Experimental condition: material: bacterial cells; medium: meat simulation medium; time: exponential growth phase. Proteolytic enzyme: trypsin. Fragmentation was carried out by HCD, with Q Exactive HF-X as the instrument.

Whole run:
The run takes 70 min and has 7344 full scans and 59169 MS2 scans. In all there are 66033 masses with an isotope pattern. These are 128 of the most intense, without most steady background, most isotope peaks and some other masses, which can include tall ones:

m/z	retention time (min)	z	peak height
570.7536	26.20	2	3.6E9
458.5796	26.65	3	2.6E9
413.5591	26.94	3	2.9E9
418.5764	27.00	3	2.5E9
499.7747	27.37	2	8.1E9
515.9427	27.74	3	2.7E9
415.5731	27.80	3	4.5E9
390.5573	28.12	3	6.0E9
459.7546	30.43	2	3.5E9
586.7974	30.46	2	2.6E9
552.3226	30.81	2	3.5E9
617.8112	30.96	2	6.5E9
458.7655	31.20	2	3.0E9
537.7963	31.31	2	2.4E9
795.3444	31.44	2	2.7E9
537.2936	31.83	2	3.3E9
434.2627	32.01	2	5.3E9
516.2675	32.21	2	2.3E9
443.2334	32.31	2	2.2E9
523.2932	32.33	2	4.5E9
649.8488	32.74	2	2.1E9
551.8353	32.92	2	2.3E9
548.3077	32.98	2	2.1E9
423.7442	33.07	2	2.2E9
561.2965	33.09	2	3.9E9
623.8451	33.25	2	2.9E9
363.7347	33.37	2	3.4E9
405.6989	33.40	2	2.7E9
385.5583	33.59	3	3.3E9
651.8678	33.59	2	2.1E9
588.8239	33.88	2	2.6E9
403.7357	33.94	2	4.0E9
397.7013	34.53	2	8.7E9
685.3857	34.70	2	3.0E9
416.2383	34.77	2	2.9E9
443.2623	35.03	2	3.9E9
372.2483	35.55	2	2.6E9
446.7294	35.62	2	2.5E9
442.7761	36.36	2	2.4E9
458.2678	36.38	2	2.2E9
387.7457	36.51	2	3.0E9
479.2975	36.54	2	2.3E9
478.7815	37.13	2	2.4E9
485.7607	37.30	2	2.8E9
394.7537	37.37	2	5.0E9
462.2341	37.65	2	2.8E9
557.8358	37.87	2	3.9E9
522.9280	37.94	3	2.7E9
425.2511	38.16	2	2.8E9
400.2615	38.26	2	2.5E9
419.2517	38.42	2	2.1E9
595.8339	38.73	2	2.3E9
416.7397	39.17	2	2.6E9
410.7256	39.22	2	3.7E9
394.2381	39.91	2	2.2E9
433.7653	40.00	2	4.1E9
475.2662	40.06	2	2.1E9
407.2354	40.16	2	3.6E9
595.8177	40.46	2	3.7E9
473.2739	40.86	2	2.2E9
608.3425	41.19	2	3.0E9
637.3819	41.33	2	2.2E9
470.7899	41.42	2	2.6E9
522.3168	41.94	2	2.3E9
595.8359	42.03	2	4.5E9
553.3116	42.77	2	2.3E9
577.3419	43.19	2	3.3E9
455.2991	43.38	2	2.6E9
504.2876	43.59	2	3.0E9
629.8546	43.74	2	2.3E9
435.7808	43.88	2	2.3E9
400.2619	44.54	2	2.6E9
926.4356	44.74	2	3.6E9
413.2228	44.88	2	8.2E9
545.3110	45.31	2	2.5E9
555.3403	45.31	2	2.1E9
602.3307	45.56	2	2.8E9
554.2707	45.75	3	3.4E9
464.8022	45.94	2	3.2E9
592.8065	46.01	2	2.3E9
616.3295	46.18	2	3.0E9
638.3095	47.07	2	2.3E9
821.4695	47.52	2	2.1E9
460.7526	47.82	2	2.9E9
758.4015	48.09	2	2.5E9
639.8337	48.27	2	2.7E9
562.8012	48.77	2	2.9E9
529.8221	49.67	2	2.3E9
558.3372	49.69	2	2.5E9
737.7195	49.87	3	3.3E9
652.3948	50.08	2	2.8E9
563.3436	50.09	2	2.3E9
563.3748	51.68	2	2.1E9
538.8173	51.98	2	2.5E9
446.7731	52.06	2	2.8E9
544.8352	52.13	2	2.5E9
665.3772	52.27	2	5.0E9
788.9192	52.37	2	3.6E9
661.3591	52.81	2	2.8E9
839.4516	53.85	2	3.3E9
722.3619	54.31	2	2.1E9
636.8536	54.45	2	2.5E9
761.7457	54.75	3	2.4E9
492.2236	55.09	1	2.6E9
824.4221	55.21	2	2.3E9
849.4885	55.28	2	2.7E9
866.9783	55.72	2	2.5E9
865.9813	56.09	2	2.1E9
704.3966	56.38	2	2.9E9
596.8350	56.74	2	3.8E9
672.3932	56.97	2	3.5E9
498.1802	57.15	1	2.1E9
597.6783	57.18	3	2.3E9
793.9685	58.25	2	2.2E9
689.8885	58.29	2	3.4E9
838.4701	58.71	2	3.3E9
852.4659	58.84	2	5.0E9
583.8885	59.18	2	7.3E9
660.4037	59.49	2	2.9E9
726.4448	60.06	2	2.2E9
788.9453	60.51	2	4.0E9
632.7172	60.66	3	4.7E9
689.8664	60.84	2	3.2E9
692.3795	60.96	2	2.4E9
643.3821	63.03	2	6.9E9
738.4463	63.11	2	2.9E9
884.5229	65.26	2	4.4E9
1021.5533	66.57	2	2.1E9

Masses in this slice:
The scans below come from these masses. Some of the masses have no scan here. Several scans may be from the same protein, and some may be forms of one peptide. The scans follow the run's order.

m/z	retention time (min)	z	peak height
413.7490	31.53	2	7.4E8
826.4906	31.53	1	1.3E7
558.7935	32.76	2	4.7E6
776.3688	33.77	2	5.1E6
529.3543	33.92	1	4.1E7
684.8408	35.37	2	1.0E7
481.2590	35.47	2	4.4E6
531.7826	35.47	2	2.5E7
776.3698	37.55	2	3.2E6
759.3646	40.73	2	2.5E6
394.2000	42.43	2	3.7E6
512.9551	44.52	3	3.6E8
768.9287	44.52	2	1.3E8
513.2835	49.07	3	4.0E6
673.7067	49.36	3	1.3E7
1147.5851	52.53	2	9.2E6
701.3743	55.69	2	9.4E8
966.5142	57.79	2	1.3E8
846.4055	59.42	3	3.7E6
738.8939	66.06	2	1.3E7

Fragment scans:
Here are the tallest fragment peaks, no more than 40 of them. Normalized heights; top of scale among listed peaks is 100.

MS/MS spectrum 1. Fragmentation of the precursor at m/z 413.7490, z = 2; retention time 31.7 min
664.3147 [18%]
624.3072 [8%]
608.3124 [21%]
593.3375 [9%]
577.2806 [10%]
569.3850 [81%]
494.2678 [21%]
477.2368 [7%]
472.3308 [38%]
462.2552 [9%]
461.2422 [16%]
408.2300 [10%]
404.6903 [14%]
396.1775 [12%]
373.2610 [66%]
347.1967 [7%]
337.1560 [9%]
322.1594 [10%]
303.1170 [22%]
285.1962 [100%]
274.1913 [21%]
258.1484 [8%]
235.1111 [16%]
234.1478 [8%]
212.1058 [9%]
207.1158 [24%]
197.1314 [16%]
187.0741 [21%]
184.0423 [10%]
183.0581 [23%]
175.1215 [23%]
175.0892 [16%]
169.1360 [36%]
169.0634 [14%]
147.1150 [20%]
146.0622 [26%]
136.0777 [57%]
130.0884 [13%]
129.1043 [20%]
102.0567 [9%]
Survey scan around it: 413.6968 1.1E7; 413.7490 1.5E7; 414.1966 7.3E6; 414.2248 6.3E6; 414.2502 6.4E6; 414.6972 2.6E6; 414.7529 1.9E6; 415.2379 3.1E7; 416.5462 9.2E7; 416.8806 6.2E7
Peaks accounted for: 175.1215 = y1 +R, 274.1913 = y2 +V, 373.2610 = y3 +V, 472.3308 = y4 +V, 569.3850 = y5 +P, 285.1962 = y5++, 187.0741 = b2 +EG, 169.0634 = b2-H2O, 337.1560 = b4-H2O, 102.0567 = a1, 169.1360 = internal PV-CO, 197.1314 = internal PV
First choice: EGAPVVVR
Confidence: high

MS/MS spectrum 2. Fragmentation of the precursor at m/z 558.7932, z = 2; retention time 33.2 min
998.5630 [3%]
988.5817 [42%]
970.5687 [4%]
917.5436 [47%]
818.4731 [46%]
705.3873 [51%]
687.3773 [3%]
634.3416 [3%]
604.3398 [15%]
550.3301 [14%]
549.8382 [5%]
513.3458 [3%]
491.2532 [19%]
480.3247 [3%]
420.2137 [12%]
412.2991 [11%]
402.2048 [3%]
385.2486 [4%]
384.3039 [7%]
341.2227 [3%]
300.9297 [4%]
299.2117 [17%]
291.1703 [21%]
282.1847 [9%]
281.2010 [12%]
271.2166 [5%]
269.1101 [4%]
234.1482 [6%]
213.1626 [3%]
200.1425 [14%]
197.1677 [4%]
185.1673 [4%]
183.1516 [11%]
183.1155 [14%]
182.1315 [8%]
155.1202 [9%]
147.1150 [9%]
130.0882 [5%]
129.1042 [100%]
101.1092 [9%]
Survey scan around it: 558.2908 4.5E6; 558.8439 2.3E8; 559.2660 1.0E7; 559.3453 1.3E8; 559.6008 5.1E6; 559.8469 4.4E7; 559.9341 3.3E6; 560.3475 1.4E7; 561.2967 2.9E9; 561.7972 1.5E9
Peaks accounted for: nothing assigned
First choice: no reliable match

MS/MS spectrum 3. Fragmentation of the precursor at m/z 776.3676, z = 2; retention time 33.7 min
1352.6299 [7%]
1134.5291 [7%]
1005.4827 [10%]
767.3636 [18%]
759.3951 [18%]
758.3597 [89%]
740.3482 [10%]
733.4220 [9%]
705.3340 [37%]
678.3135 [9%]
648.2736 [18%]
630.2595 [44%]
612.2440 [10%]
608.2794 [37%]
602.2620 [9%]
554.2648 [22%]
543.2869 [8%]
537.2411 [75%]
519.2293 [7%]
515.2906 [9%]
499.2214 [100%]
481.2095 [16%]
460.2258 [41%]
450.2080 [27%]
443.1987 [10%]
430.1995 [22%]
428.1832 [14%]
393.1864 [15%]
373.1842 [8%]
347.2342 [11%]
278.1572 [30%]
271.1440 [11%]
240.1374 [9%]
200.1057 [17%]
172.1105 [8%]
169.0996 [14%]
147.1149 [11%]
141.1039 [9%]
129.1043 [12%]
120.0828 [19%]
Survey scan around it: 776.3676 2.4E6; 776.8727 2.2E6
Peaks accounted for: 147.1149 = y1 +K, 678.3135 = y5, 1005.4827 = y8 +AQQ, 1134.5291 = y9 +E, 1352.6299 = y11 +AF, 200.1057 = b2 +QA, 271.1440 = b3 +A, 129.1043 = y1-H2O, 460.2258 = y3-H2O, 172.1105 = a2, 767.3636 = parent-H2O++, 120.0828 = imm F
First choice: QAAFEAQQAEW[Oxidation]EK
Confidence: very low

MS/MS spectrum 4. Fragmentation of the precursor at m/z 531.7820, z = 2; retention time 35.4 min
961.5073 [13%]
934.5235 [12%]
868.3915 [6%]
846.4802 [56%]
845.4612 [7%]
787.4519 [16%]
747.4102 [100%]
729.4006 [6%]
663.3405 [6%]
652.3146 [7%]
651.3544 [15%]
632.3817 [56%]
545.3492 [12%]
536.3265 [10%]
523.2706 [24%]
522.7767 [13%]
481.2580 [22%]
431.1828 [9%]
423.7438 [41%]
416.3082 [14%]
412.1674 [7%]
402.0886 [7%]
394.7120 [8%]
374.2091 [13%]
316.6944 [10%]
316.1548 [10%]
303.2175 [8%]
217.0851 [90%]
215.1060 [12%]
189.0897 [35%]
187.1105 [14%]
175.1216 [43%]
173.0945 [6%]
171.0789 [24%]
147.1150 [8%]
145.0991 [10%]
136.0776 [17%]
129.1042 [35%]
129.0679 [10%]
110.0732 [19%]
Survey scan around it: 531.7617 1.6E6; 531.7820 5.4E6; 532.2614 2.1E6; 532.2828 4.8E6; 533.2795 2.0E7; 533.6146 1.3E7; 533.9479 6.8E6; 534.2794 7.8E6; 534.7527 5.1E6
Peaks accounted for: 175.1216 = y1 +R, 303.2175 = y2 +K, 416.3082 = y3 +I, 545.3492 = y4 +E, 632.3817 = y5 +S, 316.6944 = y5++, 747.4102 = y6 +D, 374.2091 = y6++, 846.4802 = y7 +V, 423.7438 = y7++, 961.5073 = y8 +D, 481.2580 = y8++, 217.0851 = b2 +TD, 316.1548 = b3 +V, 431.1828 = b4 +D, 729.4006 = y6-H2O, 189.0897 = a2, 522.7767 = parent-H2O++, 523.2706 = parent-NH3++, 187.1105 = internal DV-CO, 215.1060 = internal DV
First choice: TDVDSEIKR
Confidence: high

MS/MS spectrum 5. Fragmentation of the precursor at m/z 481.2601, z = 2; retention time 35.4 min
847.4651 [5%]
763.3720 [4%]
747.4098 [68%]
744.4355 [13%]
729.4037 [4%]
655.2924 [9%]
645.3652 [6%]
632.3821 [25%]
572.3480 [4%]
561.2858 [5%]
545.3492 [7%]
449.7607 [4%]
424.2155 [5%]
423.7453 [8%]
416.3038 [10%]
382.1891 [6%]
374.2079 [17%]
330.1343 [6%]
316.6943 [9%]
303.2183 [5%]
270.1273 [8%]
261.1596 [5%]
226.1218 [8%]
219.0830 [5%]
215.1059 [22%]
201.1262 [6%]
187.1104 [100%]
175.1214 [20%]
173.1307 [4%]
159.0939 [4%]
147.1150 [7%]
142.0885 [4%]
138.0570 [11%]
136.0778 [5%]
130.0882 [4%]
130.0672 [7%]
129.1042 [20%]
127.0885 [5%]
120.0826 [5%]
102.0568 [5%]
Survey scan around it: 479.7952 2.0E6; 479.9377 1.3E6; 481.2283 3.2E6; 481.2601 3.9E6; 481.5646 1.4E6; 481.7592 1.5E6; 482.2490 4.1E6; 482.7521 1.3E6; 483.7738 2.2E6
Compared with scan 4, this peptide measures about 101.04 Da lighter. The two peak together, so the shorter may have broken off the longer in the ion source. Recurring here: that scan's y2, y3, y4, y5, y5++, y6, y6++ and y7++. Shifted by that mass: that scan's b3 to 215.1059 (b2 here), b4 to 330.1343 (b3 here).
Peaks accounted for: 175.1214 = y1 +R, 303.2183 = y2 +K, 416.3038 = y3 +I, 545.3492 = y4 +E, 632.3821 = y5 +S, 316.6943 = y5++, 747.4098 = y6 +D, 374.2079 = y6++, 423.7453 = y7++ +V, 215.1059 = b2 +DV, 330.1343 = b3 +D, 729.4037 = y6-H2O, 187.1104 = a2, 102.0568 = imm E
First choice: DVDSEIKR
Confidence: high

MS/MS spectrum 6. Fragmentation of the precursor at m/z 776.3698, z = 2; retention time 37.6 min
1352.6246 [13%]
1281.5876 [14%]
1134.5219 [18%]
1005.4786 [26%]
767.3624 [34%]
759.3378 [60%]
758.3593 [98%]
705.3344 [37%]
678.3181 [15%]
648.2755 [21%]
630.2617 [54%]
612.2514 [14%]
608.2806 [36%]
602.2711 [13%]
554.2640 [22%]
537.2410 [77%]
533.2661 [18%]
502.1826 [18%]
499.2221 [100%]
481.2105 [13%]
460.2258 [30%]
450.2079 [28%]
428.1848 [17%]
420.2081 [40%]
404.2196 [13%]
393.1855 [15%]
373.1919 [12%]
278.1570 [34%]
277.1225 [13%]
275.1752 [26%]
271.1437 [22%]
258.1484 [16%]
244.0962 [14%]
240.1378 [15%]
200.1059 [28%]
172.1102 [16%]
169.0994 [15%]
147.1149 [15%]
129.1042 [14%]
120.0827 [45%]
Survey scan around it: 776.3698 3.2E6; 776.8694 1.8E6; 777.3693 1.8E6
Peaks accounted for: 147.1149 = y1 +K, 678.3181 = y5, 1005.4786 = y8 +AQQ, 1134.5219 = y9 +E, 1281.5876 = y10 +F, 1352.6246 = y11 +A, 200.1059 = b2 +QA, 271.1437 = b3 +A, 129.1042 = y1-H2O, 258.1484 = y2-H2O, 460.2258 = y3-H2O, 172.1102 = a2, 767.3624 = parent-H2O++, 120.0827 = imm F
First choice: QAAFEAQQAEW[Oxidation]EK
Confidence: medium

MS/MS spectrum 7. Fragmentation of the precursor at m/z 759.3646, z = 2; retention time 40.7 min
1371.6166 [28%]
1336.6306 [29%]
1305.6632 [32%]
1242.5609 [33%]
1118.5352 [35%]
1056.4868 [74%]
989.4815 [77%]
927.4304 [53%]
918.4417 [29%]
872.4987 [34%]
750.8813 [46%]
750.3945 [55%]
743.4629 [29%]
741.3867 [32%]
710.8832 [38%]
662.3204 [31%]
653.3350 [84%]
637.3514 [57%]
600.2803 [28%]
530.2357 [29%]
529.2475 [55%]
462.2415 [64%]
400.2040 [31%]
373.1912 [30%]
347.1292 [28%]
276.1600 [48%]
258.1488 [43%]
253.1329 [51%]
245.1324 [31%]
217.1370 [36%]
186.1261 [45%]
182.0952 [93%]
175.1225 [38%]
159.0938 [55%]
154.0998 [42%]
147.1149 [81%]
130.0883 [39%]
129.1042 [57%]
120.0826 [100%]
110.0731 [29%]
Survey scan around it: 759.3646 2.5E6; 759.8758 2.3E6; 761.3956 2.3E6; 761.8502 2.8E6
Peaks accounted for: nothing assigned
First choice: no confident match

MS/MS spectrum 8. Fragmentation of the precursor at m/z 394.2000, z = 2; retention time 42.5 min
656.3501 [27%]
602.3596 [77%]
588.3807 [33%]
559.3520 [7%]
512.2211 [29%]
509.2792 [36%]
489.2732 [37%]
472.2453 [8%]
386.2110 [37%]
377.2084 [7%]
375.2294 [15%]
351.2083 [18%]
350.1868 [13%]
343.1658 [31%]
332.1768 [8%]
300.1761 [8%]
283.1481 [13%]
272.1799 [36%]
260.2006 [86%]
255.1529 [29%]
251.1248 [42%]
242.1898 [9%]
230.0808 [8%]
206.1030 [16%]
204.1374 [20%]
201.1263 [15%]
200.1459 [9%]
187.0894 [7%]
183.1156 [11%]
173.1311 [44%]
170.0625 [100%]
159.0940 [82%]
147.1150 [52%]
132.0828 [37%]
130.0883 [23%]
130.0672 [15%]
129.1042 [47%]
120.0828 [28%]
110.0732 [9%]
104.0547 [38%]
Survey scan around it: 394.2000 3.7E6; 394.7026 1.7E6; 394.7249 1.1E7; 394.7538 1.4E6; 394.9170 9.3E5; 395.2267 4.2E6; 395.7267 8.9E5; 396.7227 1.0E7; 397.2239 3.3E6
Peaks accounted for: 147.1150 = y1 +K, 204.1374 = y2 +G, 351.2083 = y3 +F, 509.2792 = y5 +SA, 656.3501 = y6 +F, 129.1042 = y1-H2O, 130.0883 = y1-NH3, 251.1248 = a2, 104.0547 = imm M, 120.0828 = imm F
First choice: MFSAFGK
Confidence: high

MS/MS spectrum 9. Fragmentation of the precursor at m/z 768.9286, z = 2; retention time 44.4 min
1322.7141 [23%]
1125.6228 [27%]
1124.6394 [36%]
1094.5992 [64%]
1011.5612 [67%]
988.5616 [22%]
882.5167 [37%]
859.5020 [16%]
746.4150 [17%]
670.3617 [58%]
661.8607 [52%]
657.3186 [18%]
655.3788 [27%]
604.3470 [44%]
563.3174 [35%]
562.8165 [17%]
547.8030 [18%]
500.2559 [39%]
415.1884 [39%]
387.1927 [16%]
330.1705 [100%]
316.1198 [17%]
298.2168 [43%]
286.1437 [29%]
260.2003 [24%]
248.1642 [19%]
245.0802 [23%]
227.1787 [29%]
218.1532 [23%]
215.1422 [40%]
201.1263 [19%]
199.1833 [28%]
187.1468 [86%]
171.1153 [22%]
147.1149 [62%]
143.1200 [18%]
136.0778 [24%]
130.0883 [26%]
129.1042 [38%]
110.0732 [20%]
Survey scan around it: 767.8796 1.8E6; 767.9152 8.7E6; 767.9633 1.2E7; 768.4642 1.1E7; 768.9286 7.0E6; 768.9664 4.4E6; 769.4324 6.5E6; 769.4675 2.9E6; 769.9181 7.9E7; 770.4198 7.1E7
Peaks accounted for: 147.1149 = y1 +K, 260.2003 = y2 +L, 1094.5992 = y10, 547.8030 = y10++, 604.3470 = y11++ +I, 1322.7141 = y12 +D, 661.8607 = y12++, 215.1422 = b2 +TL, 330.1705 = b3 +D, 129.1042 = y1-H2O, 130.0883 = y1-NH3, 187.1468 = a2, 201.1263 = internal LS, 136.0778 = imm Y
First choice: TLDIGGDKNLSYLK
Confidence: fairly high
Looks chimeric with: VADEIEIVGIHDTK (2+), giving 171.1153 = b2, 248.1642 = y2, 286.1437 = b3, 415.1884 = b4, 500.2559 = y4, 657.3186 = b6, 670.3617 = y6, 882.5167 = y8, 1011.5612 = y9, 1124.6394 = y10

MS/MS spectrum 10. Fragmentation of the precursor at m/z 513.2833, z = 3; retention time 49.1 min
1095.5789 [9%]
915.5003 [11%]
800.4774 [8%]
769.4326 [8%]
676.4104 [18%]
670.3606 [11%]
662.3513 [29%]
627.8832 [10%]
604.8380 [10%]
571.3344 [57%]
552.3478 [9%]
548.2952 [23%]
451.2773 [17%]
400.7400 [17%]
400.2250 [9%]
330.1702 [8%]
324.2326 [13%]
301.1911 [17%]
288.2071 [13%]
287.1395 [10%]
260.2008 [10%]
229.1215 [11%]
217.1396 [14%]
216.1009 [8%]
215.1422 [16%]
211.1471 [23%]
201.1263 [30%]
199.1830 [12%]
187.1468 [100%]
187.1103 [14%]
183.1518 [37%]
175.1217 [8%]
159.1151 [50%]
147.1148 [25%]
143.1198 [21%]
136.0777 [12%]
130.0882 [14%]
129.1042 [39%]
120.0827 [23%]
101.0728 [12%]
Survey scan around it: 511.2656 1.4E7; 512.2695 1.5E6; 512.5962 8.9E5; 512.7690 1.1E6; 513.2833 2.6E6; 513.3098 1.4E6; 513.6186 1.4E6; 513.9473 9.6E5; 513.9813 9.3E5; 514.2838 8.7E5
Compared with scan 9, this peptide measures about 0.99 Da heavier. The peaks in common include scan 9's b2, b3, y1 and y2. Moved by the same mass, divided by the ion's charge: scan 9's y10 to 1095.5789, y10++ to 548.2952, y11++ to 604.8380, y12++ to 662.3513.
Peaks accounted for: 147.1148 = y1 +K, 260.2008 = y2 +L, 1095.5789 = y10, 548.2952 = y10++, 604.8380 = y11++ +I, 662.3513 = y12++ +D, 215.1422 = b2 +TL, 330.1702 = b3 +D, 129.1042 = y1-H2O, 130.0882 = y1-NH3, 187.1468 = a2, 136.0777 = imm Y
First choice: TLDIGGDKN[Deamidated]LSYLK
Confidence: medium

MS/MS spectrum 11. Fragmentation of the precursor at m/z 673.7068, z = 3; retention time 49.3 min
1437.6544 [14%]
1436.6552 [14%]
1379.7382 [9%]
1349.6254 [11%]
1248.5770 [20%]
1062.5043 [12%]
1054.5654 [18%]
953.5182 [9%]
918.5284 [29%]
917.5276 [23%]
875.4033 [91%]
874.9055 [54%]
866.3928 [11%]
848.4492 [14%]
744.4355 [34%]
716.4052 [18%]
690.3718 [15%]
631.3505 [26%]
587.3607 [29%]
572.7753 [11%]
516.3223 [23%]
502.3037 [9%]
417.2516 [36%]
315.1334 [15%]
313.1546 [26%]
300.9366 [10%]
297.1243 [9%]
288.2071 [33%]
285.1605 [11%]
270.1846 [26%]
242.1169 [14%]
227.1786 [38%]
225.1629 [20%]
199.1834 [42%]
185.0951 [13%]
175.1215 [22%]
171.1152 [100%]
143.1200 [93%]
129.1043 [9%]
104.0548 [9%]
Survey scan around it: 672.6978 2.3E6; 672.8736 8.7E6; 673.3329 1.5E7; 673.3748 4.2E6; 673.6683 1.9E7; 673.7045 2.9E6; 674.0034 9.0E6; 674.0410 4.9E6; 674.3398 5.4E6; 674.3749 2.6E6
Peaks accounted for: 953.5182 = y8, 1054.5654 = y9 +T, 1379.7382 = y12 +PEV, 690.3718 = y12++, 227.1786 = b2 +LL, 129.1043 = y1-H2O, 199.1834 = a2
First choice: LLVAQDPEVTGQIEEHIK
Confidence: low

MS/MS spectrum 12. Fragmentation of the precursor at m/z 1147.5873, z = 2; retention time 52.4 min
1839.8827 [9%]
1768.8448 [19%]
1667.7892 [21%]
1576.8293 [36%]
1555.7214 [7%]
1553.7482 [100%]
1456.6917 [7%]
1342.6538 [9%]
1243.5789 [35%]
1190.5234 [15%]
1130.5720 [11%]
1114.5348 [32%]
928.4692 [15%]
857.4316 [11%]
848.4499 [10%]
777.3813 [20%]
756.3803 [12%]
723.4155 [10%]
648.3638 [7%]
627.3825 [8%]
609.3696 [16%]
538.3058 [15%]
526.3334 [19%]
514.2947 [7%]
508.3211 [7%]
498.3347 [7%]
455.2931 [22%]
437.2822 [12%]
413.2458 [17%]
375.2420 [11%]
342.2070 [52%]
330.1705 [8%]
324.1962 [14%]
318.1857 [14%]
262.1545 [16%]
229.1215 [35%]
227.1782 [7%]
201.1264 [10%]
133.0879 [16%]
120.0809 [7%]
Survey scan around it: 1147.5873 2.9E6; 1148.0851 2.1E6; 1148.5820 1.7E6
Peaks accounted for: 262.1545 = y2 +SR, 375.2420 = y3 +I, 538.3058 = y4 +Y, 756.3803 = y6 +SM, 857.4316 = y7 +T, 928.4692 = y8 +A, 1114.5348 = y10 +GE, 1243.5789 = y11 +E, 1342.6538 = y12 +V, 1456.6917 = y13 +N, 1553.7482 = y14 +P, 777.3813 = y14++, 1667.7892 = y15 +N, 1768.8448 = y16 +T, 1839.8827 = y17 +A, 229.1215 = b2 +EV, 342.2070 = b3 +I, 455.2931 = b4 +L, 526.3334 = b5 +A, 627.3825 = b6 +T, 324.1962 = b3-H2O, 437.2822 = b4-H2O, 508.3211 = b5-H2O, 609.3696 = b6-H2O, 723.4155 = b7-H2O, 201.1264 = a2, 498.3347 = a5, 227.1782 = internal IL
First choice: EVILATNPNVEGEATSMYISR
Confidence: high

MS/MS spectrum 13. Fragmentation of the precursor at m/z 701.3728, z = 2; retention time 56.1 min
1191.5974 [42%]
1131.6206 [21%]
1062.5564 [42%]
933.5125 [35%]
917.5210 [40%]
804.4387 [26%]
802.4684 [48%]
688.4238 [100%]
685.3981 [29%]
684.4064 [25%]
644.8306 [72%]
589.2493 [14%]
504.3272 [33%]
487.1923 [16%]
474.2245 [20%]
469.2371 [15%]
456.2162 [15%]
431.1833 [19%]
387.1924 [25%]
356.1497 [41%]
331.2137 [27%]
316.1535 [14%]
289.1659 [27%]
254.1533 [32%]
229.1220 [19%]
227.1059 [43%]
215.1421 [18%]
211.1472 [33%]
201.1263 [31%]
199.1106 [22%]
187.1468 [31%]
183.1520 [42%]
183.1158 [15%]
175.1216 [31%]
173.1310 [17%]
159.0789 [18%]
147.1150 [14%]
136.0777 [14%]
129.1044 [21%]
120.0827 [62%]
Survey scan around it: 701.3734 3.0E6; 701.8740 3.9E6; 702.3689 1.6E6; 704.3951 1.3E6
Peaks accounted for: 175.1216 = y1 +R, 331.2137 = y3 +GV, 688.4238 = y6 +PFL, 802.4684 = y7 +N, 933.5125 = y8 +M, 1062.5564 = y9 +E, 1191.5974 = y10 +E, 644.8306 = y11++ +P, 211.1472 = b2 +LP, 469.2371 = b4 +EE, 183.1520 = a2, 199.1106 = internal PE-CO, 227.1059 = internal PE, 356.1497 = internal PEE, 487.1923 = internal PEEM, 120.0827 = imm F
First choice: LPEEMNPFLGVR
Confidence: high

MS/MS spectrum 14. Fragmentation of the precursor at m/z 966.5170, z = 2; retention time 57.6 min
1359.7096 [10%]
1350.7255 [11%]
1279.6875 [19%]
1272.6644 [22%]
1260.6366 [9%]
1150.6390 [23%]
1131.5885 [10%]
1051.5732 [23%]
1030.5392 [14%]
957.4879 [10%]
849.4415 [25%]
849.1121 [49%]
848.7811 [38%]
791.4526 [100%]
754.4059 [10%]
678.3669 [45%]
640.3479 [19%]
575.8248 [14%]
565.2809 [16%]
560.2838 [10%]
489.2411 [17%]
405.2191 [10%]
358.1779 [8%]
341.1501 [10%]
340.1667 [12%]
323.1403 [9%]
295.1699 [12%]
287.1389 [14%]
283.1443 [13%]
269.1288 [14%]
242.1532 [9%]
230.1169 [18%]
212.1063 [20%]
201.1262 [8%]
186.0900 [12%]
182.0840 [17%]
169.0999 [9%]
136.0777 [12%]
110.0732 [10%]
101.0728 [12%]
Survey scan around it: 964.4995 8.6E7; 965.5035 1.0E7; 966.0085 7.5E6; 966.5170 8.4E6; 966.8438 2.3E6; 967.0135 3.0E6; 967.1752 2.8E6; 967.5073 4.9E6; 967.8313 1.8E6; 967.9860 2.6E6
Peaks accounted for: 182.0840 = y1 +Y, 295.1699 = y2 +L, 242.1532 = b3 +AVA, 565.2809 = b6 +DAH, 678.3669 = b7 +L, 791.4526 = b8 +L, 1051.5732 = b10 +PY, 1150.6390 = b11 +V, 575.8248 = b11++, 1279.6875 = b12 +E, 640.3479 = b12++, 1350.7255 = b13 +A, 405.2191 = y3-H2O, 212.1063 = internal TQ-H2O, 230.1169 = internal TQ, 269.1288 = internal GTQ-H2O, 287.1389 = internal GTQ, 358.1779 = internal AGTQ, 489.2411 = internal PYVE, 560.2838 = internal PYVEA, 101.0728 = imm Q, 110.0732 = imm H, 136.0777 = imm Y
First choice: AVADAHLLPYVEAGTQLY selected as M+1
Confidence: fairly high

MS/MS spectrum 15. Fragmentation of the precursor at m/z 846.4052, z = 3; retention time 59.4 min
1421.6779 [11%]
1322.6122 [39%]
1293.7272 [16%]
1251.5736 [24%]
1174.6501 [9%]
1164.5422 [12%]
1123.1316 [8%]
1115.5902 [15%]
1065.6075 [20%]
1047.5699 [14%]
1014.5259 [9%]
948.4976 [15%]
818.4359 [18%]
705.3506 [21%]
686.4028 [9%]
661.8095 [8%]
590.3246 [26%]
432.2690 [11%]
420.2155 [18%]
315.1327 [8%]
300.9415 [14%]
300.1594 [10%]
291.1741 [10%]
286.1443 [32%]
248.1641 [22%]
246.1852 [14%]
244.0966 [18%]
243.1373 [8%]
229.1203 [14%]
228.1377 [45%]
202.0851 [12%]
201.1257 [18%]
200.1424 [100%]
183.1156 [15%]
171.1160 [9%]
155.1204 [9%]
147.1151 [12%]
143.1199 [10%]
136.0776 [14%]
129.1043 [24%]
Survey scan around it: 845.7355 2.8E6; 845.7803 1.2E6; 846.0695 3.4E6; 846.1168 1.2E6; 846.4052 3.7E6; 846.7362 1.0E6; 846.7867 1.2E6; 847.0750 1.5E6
Peaks accounted for: nothing assigned
First choice: unidentified

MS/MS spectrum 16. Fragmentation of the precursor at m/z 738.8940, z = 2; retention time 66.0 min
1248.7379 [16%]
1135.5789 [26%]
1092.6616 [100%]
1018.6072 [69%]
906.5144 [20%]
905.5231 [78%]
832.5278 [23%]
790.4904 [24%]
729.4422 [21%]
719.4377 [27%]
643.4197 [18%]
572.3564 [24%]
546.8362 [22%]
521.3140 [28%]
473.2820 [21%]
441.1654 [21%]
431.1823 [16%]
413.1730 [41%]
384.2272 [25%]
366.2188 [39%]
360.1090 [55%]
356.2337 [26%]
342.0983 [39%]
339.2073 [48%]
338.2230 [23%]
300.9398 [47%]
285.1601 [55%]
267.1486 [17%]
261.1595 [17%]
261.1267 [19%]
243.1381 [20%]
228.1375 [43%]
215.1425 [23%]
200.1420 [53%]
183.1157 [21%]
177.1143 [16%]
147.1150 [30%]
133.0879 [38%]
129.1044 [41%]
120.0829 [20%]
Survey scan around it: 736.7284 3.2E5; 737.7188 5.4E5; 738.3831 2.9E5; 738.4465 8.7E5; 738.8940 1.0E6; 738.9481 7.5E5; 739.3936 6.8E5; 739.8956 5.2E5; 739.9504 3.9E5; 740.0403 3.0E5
Peaks accounted for: 147.1150 = y1 +K, 643.4197 = y6, 790.4904 = y7 +F, 905.5231 = y8 +D, 1018.6072 = y9 +L, 360.1090 = b3 +EDD, 129.1044 = y1-H2O, 342.0983 = b3-H2O, 441.1654 = b4-H2O, 120.0829 = imm F
First choice: EDDVLDFAQALIK
Confidence: high
Looks chimeric with: QVGVPYIVVFLNK (2+), giving 228.1375 = b2, 261.1595 = y2, 285.1601 = b3, 384.2272 = b4, 521.3140 = y4, 1092.6616 = y9

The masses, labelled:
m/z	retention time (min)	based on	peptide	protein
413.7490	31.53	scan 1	EGAPVVVR	ptsI
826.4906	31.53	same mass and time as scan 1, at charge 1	EGAPVVVR	ptsI
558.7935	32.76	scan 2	unknown	-
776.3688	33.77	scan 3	QAAFEAQQAEW[Oxidation]EK (only a guess)	ptsI, if the peptide is right
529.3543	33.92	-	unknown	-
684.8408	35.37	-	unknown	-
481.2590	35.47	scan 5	DVDSEIKR	ptsI
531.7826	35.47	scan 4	TDVDSEIKR	ptsI
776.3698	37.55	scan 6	QAAFEAQQAEW[Oxidation]EK (uncertain)	ptsI, if the peptide is right
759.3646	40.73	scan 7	unknown	-
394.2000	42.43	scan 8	MFSAFGK	DUF975 domain-containing protein (A0A291KHP3)
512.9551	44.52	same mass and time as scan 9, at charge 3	TLDIGGDKNLSYLK	ptsI
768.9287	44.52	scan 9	TLDIGGDKNLSYLK	ptsI
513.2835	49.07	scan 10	TLDIGGDKN[Deamidated]LSYLK (uncertain)	ptsI, if the peptide is right
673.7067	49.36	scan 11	LLVAQDPEVTGQIEEHIK (uncertain)	ptsI, if the peptide is right
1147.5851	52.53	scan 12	EVILATNPNVEGEATSMYISR	recR
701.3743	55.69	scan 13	LPEEMNPFLGVR	ptsI
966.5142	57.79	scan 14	AVADAHLLPYVEAGTQLY selected as M+1	ald
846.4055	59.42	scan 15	unknown	-
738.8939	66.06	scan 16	EDDVLDFAQALIK	recR

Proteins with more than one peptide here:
- Scans 1, 4, 5, 9 and 13: 5 peptides of Phosphoenolpyruvate-protein phosphotransferase (ptsI, A0A2X0QXN3). These scans cover residues 36-44 and 327-360 of its 572 residues. Scans 3, 6, 10 and 11 may belong here too.
- Scans 12 and 16: 2 peptides of Recombination protein RecR (recR, A0A1D2KF78). These scans cover residues 37-49 and 138-158 of its 198 residues.